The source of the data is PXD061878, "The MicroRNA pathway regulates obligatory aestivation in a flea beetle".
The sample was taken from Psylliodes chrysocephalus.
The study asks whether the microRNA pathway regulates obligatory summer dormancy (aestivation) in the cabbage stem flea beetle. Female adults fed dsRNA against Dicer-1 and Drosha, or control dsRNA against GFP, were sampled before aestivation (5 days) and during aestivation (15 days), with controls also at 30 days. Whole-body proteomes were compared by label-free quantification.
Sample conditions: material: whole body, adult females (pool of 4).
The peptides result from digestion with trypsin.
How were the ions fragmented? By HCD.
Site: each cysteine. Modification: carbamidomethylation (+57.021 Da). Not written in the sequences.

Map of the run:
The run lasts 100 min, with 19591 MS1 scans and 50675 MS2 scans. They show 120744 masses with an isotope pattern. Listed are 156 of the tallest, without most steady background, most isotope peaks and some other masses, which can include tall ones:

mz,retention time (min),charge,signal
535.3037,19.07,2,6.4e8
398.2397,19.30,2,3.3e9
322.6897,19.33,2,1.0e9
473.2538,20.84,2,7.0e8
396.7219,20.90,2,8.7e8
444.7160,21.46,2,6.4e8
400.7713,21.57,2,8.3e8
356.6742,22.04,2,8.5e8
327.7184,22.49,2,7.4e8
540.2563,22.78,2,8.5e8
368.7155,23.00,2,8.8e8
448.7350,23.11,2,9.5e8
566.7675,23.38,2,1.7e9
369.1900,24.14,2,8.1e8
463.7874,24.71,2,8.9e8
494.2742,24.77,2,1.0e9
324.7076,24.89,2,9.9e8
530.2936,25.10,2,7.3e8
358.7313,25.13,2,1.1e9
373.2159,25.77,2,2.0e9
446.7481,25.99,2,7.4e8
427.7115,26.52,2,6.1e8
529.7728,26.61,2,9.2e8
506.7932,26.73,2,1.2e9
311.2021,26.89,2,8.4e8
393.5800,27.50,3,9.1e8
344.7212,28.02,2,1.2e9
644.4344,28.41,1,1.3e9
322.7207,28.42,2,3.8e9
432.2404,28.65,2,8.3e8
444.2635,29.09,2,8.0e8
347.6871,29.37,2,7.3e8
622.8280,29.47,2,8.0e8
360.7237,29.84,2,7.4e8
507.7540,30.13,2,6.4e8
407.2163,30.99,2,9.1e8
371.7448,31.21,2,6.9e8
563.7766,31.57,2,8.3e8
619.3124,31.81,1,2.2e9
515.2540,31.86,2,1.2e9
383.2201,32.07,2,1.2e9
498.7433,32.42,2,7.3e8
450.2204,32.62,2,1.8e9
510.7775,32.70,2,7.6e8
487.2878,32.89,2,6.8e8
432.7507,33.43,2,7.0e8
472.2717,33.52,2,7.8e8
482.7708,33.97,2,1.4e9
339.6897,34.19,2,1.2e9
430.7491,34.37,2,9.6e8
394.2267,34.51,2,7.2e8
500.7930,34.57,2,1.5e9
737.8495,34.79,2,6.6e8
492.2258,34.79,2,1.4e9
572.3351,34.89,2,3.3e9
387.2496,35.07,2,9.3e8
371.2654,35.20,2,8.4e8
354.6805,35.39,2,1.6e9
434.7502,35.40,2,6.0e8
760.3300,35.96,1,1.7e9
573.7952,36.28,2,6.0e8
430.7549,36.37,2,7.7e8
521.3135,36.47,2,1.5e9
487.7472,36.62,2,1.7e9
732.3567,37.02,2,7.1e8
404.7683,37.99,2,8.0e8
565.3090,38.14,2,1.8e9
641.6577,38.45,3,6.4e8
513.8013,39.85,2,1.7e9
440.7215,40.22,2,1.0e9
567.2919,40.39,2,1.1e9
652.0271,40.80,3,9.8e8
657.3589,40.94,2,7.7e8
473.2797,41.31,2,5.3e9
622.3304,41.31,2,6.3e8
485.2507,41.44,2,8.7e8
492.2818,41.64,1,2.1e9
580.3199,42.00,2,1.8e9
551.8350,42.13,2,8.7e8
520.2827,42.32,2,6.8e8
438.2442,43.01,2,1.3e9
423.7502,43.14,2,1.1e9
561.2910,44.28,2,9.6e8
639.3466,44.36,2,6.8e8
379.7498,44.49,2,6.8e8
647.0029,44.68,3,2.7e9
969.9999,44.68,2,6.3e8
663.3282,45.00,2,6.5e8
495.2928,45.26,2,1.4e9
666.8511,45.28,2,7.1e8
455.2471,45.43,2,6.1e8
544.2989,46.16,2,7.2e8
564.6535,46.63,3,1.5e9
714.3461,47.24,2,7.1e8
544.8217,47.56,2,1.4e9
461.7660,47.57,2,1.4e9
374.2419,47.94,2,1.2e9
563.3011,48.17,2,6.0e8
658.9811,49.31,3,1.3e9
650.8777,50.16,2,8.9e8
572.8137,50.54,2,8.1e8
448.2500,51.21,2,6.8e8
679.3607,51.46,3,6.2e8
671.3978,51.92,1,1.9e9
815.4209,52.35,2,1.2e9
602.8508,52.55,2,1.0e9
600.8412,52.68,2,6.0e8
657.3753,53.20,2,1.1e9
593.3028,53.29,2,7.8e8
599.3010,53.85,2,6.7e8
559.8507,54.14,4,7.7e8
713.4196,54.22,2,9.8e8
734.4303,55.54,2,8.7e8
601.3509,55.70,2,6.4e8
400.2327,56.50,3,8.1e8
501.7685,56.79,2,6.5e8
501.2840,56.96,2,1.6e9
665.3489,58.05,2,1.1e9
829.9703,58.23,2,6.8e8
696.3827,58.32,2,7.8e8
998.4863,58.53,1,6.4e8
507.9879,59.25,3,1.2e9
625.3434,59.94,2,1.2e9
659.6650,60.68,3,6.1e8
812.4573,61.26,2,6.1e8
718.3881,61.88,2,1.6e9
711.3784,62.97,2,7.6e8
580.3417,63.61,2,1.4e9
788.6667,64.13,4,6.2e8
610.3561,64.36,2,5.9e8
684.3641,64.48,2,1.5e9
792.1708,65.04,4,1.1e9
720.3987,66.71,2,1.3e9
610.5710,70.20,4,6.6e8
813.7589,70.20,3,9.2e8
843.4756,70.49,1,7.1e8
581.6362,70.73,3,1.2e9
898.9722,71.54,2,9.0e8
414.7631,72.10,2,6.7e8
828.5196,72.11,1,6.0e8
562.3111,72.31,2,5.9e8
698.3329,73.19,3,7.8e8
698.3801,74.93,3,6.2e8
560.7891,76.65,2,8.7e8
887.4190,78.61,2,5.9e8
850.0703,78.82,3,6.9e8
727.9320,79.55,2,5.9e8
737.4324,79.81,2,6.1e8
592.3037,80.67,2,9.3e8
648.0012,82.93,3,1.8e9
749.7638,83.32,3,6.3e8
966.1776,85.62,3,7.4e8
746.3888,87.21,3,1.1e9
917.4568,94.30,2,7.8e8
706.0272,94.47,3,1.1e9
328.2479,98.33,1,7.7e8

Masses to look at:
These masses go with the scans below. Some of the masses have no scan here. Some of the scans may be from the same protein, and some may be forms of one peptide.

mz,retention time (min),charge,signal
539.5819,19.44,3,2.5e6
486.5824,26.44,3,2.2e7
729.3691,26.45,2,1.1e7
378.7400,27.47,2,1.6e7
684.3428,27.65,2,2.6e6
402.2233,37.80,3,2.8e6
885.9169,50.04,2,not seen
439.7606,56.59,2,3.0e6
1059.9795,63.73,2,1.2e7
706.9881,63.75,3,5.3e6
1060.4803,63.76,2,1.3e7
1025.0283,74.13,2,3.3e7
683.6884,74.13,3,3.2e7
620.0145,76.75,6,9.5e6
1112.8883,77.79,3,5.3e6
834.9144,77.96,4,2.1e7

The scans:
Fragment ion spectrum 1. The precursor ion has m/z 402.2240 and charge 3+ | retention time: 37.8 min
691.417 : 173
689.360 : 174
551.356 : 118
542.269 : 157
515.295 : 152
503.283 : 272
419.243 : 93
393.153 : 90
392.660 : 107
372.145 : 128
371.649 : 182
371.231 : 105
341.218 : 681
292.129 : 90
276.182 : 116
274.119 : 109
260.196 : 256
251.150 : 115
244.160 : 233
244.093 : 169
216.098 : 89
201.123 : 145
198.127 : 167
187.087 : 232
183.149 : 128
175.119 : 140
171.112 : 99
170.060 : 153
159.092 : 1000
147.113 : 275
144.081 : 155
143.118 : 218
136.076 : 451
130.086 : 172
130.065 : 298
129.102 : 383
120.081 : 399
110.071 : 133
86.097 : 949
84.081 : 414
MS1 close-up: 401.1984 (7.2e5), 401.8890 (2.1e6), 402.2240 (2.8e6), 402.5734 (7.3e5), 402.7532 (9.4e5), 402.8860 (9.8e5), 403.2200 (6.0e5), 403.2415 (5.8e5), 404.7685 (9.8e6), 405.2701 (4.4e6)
Possible sequences:
1. KSWIWNELK picked at isotope +1 [99%]
Fragment assignments:
- 159.092: imm(W)
- 86.097: imm(L/I)
- 84.081: imm(K-NH3)
- 129.102: y1-H2O+
- 147.113: y1+
- 503.283: y4+
- 260.196: y2+
- 689.360: y5+
- 130.086: y1-NH3+
- 515.295: b4+
- 371.231: y3-H2O+

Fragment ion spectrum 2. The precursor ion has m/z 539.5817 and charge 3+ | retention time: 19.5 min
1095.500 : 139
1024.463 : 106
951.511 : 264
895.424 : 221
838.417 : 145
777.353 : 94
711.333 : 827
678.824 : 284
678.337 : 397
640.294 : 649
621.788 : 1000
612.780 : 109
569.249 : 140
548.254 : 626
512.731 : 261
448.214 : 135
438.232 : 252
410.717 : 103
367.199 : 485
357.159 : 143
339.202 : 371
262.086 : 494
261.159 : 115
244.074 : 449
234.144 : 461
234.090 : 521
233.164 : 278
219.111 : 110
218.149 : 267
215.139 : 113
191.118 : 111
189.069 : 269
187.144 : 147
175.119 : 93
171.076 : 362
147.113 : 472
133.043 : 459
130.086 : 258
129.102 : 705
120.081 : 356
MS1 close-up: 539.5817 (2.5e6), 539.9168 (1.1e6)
Possible sequences:
1. CTIFAEGCHGHLSK [99%]
Fragment assignments:
- 621.788: y11++
- 129.102: y1-H2O+
- 548.254: y10++
- 234.090: a2+
- 262.086: b2+
- 147.113: y1+
- 234.144: y2+
- 133.043: a1+
- 244.074: b2-H2O+
- 678.337: y12++
- 120.081: imm(F)
- 233.164: internal IF-CO
- 512.731: y9++
- 130.086: y1-NH3+
- 895.424: y8+
- 187.144: internal TI-CO
- 357.159: b3-H2O+
- 1095.500: y10+
- 448.214: y8++
- 261.159: internal IF
- 215.139: internal TI
- 191.118: internal FA-CO
- 219.111: internal FA
- 612.780: y11-H2O++
- 1024.463: y9+

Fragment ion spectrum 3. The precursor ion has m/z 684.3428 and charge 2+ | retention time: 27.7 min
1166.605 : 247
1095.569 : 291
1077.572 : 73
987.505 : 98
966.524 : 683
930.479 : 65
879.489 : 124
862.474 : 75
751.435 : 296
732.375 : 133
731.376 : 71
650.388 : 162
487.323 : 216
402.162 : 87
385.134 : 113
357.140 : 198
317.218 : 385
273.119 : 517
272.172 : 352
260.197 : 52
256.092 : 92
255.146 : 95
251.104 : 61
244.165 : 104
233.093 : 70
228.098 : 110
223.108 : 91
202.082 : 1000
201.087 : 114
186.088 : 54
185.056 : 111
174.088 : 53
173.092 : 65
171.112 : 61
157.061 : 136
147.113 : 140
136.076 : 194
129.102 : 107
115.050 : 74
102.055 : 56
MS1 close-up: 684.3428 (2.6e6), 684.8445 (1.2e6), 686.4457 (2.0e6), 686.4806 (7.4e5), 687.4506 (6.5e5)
Possible sequences:
1. SNAESQTYGIGLK [99%]
Fragment assignments:
- 202.082: b2+
- 966.524: y9+
- 273.119: b3+
- 317.218: y3+
- 751.435: y7+
- 1095.569: y10+
- 1166.605: y11+
- 487.323: y5+
- 136.076: imm(Y)
- 650.388: y6+
- 147.113: y1+
- 879.489: y8+
- 201.087: internal AE
- 385.134: b4-NH3+
- 185.056: b2-NH3+
- 129.102: y1-H2O+
- 256.092: b3-NH3+
- 402.162: b4+
- 862.474: y8-NH3+
- 173.092: internal AE-CO
- 171.112: internal GI
- 102.055: imm(E)
- 186.088: internal NA
- 174.088: a2+
- 260.197: y2+

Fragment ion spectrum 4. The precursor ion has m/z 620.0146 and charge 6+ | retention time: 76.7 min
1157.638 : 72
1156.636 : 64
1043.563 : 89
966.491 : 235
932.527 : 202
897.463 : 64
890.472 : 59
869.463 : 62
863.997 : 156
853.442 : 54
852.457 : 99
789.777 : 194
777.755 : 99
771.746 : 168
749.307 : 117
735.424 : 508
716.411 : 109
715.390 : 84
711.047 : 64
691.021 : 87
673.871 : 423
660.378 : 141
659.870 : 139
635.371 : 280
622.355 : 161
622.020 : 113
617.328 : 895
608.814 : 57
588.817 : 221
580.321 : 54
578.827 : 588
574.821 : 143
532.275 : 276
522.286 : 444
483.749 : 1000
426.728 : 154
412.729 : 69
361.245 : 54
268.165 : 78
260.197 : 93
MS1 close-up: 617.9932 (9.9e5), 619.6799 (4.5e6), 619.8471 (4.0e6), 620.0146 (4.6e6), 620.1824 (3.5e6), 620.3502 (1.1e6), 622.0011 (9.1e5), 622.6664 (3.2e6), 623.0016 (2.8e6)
Possible sequences:
1. NIRPSFHNPLGLYGGLIHSGISIILGGREPWTLK picked at isotope +2 [99%]
Fragment assignments:
- 483.749: b8++
- 617.328: b11++
- 578.827: y10++
- 735.424: y13++
- 522.286: y9++
- 673.871: b12++
- 635.371: y11++
- 532.275: b9++
- 966.491: b8+
- 588.817: b10++
- 932.527: y17++
- 789.777: y22+++
- 622.355: y17+++ 13C
- 863.997: y16++
- 426.728: b7++
- 622.020: y17+++
- 716.411: y20+++
- 777.755: b22+++
- 260.197: y2+
- 1043.563: y9+
- 715.390: b6+
- 268.165: internal PLG
- 711.047: b20+++
- 608.814: b11-NH3++
- 361.245: y3+

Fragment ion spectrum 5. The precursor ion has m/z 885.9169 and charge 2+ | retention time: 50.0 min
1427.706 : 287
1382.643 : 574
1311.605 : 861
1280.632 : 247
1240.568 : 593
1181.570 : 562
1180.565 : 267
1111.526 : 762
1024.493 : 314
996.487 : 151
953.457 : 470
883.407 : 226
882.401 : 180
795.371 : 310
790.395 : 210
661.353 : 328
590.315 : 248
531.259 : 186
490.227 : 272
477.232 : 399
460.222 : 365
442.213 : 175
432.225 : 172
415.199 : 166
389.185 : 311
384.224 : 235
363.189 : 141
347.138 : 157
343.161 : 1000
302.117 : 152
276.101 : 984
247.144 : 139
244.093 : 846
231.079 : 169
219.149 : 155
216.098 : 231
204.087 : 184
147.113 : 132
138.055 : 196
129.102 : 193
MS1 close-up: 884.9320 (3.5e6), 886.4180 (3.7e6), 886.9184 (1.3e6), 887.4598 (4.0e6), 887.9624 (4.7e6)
Possible sequences:
1. SGMLAAESAYEALNSEK [99%]
Fragment assignments:
- 276.101: b3+
- 1311.605: y12+
- 1111.526: y10+
- 1240.568: y11+
- 1382.643: y13+
- 953.457: y8+
- 477.232: y4+
- 460.222: b5+
- 661.353: y6+
- 1024.493: y9+
- 389.185: b4+
- 590.315: y5+
- 790.395: y7+
- 129.102: y1-H2O+
- 531.259: b6+
- 442.213: b5-H2O+
- 432.225: a5+
- 363.189: y3+
- 147.113: y1+

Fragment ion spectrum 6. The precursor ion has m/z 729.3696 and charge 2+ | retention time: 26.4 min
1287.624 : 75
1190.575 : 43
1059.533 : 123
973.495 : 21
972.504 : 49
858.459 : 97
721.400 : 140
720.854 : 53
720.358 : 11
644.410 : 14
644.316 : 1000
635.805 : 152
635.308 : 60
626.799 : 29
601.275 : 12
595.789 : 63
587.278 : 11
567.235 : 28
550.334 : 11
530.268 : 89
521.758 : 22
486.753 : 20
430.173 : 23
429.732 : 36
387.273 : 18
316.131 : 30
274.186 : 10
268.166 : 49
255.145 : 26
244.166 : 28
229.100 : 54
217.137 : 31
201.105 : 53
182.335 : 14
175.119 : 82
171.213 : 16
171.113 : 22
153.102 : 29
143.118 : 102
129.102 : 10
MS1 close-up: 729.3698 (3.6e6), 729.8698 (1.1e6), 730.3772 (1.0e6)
Possible sequences:
1. GLPMSNHGNYIVR [99%]
Fragment assignments:
- 644.316: y11++
- 635.805: y11-NH3++
- 721.400: y6+
- 1059.533: y9+
- 143.118: a2+
- 858.459: y7+
- 530.268: y9++
- 175.119: y1+
- 1287.624: y11+
- 595.789: y10++
- 635.308: y11-H2O++
- 229.100: internal PM
- 201.105: internal PM-CO
- 720.854: precursor-NH3++
- 972.504: y8+
- 268.166: b3+
- 1190.575: y10+
- 429.732: y7++
- 316.131: internal PMS
- 153.102: b2-H2O+
- 567.235: internal PMSNH
- 430.173: internal PMSN
- 521.758: y9-NH3++
- 171.113: b2+
- 486.753: y8++
- 387.273: y3+
- 720.358: precursor-H2O++
- 587.278: y10-NH3++
- 550.334: y4+
- 274.186: y2+

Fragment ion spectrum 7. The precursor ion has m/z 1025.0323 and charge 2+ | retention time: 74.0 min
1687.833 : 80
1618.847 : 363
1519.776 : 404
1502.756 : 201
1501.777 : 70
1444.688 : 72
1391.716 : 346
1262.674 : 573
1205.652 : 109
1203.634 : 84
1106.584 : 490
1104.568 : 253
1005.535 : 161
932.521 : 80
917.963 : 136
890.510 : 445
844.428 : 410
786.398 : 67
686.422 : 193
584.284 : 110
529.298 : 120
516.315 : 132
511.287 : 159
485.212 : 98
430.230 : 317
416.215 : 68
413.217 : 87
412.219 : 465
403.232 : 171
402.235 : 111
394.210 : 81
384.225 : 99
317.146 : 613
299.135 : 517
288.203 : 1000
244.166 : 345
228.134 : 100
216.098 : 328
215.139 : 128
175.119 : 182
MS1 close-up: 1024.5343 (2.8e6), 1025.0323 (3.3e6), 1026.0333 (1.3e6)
Possible sequences:
1. TNTIVQEGVTDGFGIIDIR picked at isotope +1 [90%]
Fragment assignments:
- 288.203: y2+
- 317.146: b3+
- 1262.674: y12+
- 299.135: b3-H2O+
- 1106.584: y10+
- 412.219: b4-H2O+
- 890.510: y8+
- 1519.776: y14+
- 1618.847: y15+
- 1391.716: y13+
- 216.098: b2+
- 430.230: b4+
- 1502.756: y14-NH3+
- 686.422: y6+
- 175.119: y1+
- 403.232: y3+
- 1005.535: y9+
- 511.287: b5-H2O+
- 516.315: y4+
- 215.139: internal TI
- 529.298: b5+
- 402.235: a4+
- 1205.652: y11+
- 228.134: internal VQ
- 1501.777: y14-H2O+
- 786.398: b7+

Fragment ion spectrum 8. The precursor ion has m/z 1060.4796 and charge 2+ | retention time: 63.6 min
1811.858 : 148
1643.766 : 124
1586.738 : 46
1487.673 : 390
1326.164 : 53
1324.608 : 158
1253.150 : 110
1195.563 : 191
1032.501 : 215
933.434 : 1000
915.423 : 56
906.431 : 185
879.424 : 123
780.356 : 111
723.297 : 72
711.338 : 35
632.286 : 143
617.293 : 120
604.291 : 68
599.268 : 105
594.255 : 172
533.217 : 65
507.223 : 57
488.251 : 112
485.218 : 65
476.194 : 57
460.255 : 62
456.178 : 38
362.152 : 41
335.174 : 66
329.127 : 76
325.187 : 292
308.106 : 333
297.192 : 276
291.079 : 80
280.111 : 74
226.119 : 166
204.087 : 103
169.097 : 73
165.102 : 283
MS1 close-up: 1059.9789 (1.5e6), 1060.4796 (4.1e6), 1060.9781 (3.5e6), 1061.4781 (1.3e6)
Possible sequences:
1. FCPAGVYEYVPLESGDGMK picked at isotope +1 [99%]
Fragment assignments:
- 933.434: y9+
- 1487.673: y13+
- 308.106: b2+
- 325.187: internal PAGV
- 1032.501: y10+
- 1195.563: y11+
- 906.431: y17++
- 594.255: y6+
- 226.119: internal PAG
- 1324.608: y12+
- 1811.858: y17+
- 632.286: b6+
- 1643.766: y15+
- 617.293: internal PAGVYE
- 488.251: internal PAGVY
- 599.268: internal PLESGD
- 329.127: internal CPA
- 280.111: a2+
- 169.097: internal PA
- 723.297: y7+
- 604.291: a6+
- 335.174: y3+
- 533.217: b5+
- 507.223: y5+
- 476.194: b4+
- 915.423: y9-H2O+
- 1586.738: y14+
- 456.178: internal YEY

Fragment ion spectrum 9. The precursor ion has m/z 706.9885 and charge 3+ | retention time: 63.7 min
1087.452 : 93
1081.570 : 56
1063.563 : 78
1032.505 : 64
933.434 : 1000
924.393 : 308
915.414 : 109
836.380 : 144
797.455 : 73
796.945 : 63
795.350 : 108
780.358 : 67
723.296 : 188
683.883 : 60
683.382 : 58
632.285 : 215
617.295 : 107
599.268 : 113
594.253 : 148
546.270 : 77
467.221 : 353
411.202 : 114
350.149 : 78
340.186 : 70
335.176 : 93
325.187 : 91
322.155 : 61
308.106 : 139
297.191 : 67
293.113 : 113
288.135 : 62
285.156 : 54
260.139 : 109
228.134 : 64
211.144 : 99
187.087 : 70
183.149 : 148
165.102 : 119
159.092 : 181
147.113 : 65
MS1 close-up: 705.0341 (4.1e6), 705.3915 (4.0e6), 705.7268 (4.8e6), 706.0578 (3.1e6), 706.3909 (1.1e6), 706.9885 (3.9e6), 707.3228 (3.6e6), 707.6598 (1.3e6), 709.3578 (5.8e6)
Possible sequences:
1. FCPAGVYEYVPLESGDGMK [99%]
Fragment assignments:
- 933.434: y9+
- 467.221: y9++
- 924.393: b8+
- 632.285: b6+
- 723.296: y7+
- 183.149: internal PL-CO
- 594.253: y6+
- 836.380: y8+
- 308.106: b2+
- 293.113: internal YE
- 599.268: internal PLESGD
- 915.414: y9-H2O+
- 795.350: b7+
- 617.295: internal PAGVYE
- 211.144: internal PL
- 1087.452: b9+
- 335.176: y3+
- 325.187: internal PAGV
- 340.186: internal PLE
- 147.113: y1+
- 228.134: internal AGV
- 1032.505: y10+

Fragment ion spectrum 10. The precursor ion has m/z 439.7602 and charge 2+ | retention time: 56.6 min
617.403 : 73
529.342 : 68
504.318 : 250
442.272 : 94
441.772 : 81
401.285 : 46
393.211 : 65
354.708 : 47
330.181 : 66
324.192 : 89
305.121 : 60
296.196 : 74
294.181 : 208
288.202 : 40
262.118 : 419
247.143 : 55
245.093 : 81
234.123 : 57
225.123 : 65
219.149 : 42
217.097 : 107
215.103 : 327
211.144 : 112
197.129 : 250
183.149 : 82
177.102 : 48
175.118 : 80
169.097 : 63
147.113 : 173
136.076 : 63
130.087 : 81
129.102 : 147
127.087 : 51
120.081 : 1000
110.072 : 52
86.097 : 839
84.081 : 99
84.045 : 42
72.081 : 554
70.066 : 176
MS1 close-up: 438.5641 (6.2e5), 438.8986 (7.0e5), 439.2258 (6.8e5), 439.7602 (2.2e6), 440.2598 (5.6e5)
Possible sequences:
1. FNIPIFK [98%]
Fragment assignments:
- 120.081: imm(F)
- 86.097: imm(L/I)
- 262.118: b2+
- 504.318: y4+
- 294.181: y2+
- 70.066: imm(P)
- 147.113: y1+
- 129.102: y1-H2O+
- 211.144: internal IP
- 84.081: imm(K-NH3)
- 183.149: internal IP-CO
- 245.093: b2-NH3+
- 130.087: y1-NH3+
- 617.403: y5+
- 234.123: a2+

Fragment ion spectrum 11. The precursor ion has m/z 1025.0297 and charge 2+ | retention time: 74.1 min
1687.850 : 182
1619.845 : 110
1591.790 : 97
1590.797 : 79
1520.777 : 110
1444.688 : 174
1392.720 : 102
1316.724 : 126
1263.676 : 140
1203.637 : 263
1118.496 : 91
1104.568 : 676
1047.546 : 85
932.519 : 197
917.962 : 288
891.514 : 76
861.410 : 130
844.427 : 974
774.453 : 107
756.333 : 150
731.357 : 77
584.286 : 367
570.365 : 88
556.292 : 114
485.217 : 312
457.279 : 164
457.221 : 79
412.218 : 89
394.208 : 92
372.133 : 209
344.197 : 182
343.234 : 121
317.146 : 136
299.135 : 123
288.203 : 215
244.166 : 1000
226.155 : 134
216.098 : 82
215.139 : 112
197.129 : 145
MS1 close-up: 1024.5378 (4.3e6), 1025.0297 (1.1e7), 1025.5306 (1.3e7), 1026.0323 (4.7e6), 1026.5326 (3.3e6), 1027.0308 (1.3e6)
Possible sequences:
1. LTFPGGCLVGDSAGFINVPK [99%]
Fragment assignments:
- 244.166: y2+
- 844.427: y17++
- 1104.568: y11+
- 584.286: internal PGGCLV
- 485.217: internal PGGCL
- 917.962: y18++
- 1203.637: y12+
- 372.133: internal PGGC
- 932.519: y9+
- 1687.850: y17+
- 344.197: b3-H2O+
- 457.279: y4+
- 197.129: b2-H2O+
- 226.155: y2-H2O+
- 1316.724: y13+
- 343.234: y3+
- 215.139: b2+
- 774.453: y7+
- 1591.790: y16+ 13C
- 570.365: y5+
- 1047.546: y10+
- 216.098: internal SAG
- 1590.797: y16+

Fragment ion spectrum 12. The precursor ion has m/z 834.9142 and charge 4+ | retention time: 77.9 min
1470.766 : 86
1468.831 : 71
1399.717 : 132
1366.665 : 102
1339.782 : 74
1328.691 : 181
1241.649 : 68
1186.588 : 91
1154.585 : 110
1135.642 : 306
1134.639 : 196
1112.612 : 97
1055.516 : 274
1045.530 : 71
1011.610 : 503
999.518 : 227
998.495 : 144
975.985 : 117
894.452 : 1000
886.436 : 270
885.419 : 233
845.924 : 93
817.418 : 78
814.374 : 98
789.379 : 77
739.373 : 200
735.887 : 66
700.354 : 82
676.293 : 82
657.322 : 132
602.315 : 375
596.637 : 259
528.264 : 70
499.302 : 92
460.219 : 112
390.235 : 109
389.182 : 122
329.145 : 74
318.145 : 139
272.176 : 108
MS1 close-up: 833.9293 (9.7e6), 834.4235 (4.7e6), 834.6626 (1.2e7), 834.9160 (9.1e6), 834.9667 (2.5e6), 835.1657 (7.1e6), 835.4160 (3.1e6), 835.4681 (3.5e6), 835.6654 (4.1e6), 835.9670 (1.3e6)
Possible sequences:
1. WLGEQAEALGVETYPGYAASEILFHPDGSVK picked at isotope +2 [99%]
Fragment assignments:
- 894.452: y17++
- 602.315: y6+
- 1055.516: b10+
- 886.436: y8+
- 596.637: y17+++
- 885.419: b8+
- 999.518: y9+
- 739.373: y7+
- 1328.691: y12+
- 998.495: b9+
- 318.145: internal YPG
- 1399.717: y13+
- 389.182: internal PGYA
- 975.985: y18++
- 460.219: internal PGYAA
- 1154.585: b11+
- 390.235: y4+
- 272.176: a2+
- 1366.665: b13-H2O+
- 814.374: b7+
- 1112.612: y10+
- 845.924: y16++
- 1470.766: y14+
- 817.418: y15++
- 329.145: internal EQA
- 1241.649: y11+
- 735.887: y14++

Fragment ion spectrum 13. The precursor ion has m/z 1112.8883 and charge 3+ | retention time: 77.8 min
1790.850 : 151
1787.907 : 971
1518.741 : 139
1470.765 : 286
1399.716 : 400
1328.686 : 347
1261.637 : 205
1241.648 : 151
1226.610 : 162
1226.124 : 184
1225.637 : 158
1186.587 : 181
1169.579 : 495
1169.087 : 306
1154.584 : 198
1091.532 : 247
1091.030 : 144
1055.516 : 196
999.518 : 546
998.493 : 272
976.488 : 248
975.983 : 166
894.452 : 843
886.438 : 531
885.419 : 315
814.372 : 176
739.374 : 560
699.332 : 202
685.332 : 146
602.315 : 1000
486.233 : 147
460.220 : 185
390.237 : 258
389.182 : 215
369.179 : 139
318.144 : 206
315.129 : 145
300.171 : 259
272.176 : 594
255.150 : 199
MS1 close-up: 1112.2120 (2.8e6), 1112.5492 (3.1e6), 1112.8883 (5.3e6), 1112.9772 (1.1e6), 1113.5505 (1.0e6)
Possible sequences:
1. WLGEQAEALGVETYPGYAASEILFHPDGSVK picked at isotope +2 [98%]
Fragment assignments:
- 602.315: y6+
- 1787.907: y17+
- 894.452: y17++
- 272.176: a2+
- 739.374: y7+
- 999.518: y9+
- 886.438: y8+
- 1169.579: y22++ 13C
- 1399.716: y13+
- 1328.686: y12+
- 885.419: b8+
- 1169.087: y22++
- 1470.765: y14+
- 998.493: b9+
- 300.171: b2+
- 390.237: y4+
- 976.488: y18++ 13C
- 1091.532: y20++ 13C
- 389.182: internal PGYA
- 318.144: internal YPG
- 1154.584: b11+
- 1055.516: b10+
- 460.220: internal PGYAA
- 814.372: b7+
- 975.983: y18++
- 1241.648: y11+
- 486.233: b4+
- 685.332: b6+
- 315.129: internal GEQ
- 1091.030: y20++

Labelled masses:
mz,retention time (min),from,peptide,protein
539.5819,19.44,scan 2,CTIFAEGCHGHLSK,Electron transfer flavoprotein-ubiquinone oxidoreductase (A0A9P0CIP4)
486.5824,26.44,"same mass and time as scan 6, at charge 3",GLPMSNHGNYIVR,Electron transfer flavoprotein-ubiquinone oxidoreductase (A0A9P0CIP4)
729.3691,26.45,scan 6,GLPMSNHGNYIVR,Electron transfer flavoprotein-ubiquinone oxidoreductase (A0A9P0CIP4)
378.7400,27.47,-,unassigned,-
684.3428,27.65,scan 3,SNAESQTYGIGLK,Electron transfer flavoprotein-ubiquinone oxidoreductase (A0A9P0CIP4)
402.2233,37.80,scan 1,KSWIWNELK picked at isotope +1,Electron transfer flavoprotein-ubiquinone oxidoreductase (A0A9P0CIP4)
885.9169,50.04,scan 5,SGMLAAESAYEALNSEK,Electron transfer flavoprotein-ubiquinone oxidoreductase (A0A9P0CIP4)
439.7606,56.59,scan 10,FNIPIFK,Electron transfer flavoprotein-ubiquinone oxidoreductase (A0A9P0CIP4)
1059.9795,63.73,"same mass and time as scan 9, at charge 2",FCPAGVYEYVPLESGDGMK,Electron transfer flavoprotein-ubiquinone oxidoreductase (A0A9P0CIP4)
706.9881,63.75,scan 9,FCPAGVYEYVPLESGDGMK,Electron transfer flavoprotein-ubiquinone oxidoreductase (A0A9P0CIP4)
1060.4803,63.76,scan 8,FCPAGVYEYVPLESGDGMK picked at isotope +1,Electron transfer flavoprotein-ubiquinone oxidoreductase (A0A9P0CIP4)
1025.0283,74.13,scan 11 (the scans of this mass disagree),LTFPGGCLVGDSAGFINVPK,Electron transfer flavoprotein-ubiquinone oxidoreductase (A0A9P0CIP4)
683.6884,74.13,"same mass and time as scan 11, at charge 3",LTFPGGCLVGDSAGFINVPK,Electron transfer flavoprotein-ubiquinone oxidoreductase (A0A9P0CIP4)
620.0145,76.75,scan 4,NIRPSFHNPLGLYGGLIHSGISIILGGREPWTLK picked at isotope +2,Electron transfer flavoprotein-ubiquinone oxidoreductase (A0A9P0CIP4)
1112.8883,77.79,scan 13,WLGEQAEALGVETYPGYAASEILFHPDGSVK picked at isotope +2,Electron transfer flavoprotein-ubiquinone oxidoreductase (A0A9P0CIP4)
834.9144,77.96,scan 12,WLGEQAEALGVETYPGYAASEILFHPDGSVK picked at isotope +2,Electron transfer flavoprotein-ubiquinone oxidoreductase (A0A9P0CIP4)

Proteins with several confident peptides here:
- Scans 1, 2, 3, 4, 5, 6, 8, 9, 10, 11, 12 and 13: 10 peptides of Electron transfer flavoprotein-ubiquinone oxidoreductase (PSYICH_LOCUS3853, A0A9P0CIP4). These scans cover residues 139-158, 165-195, 224-237, 247-259, 360-379, 389-405, 422-430, 434-467 and 540-558 of its 597 residues.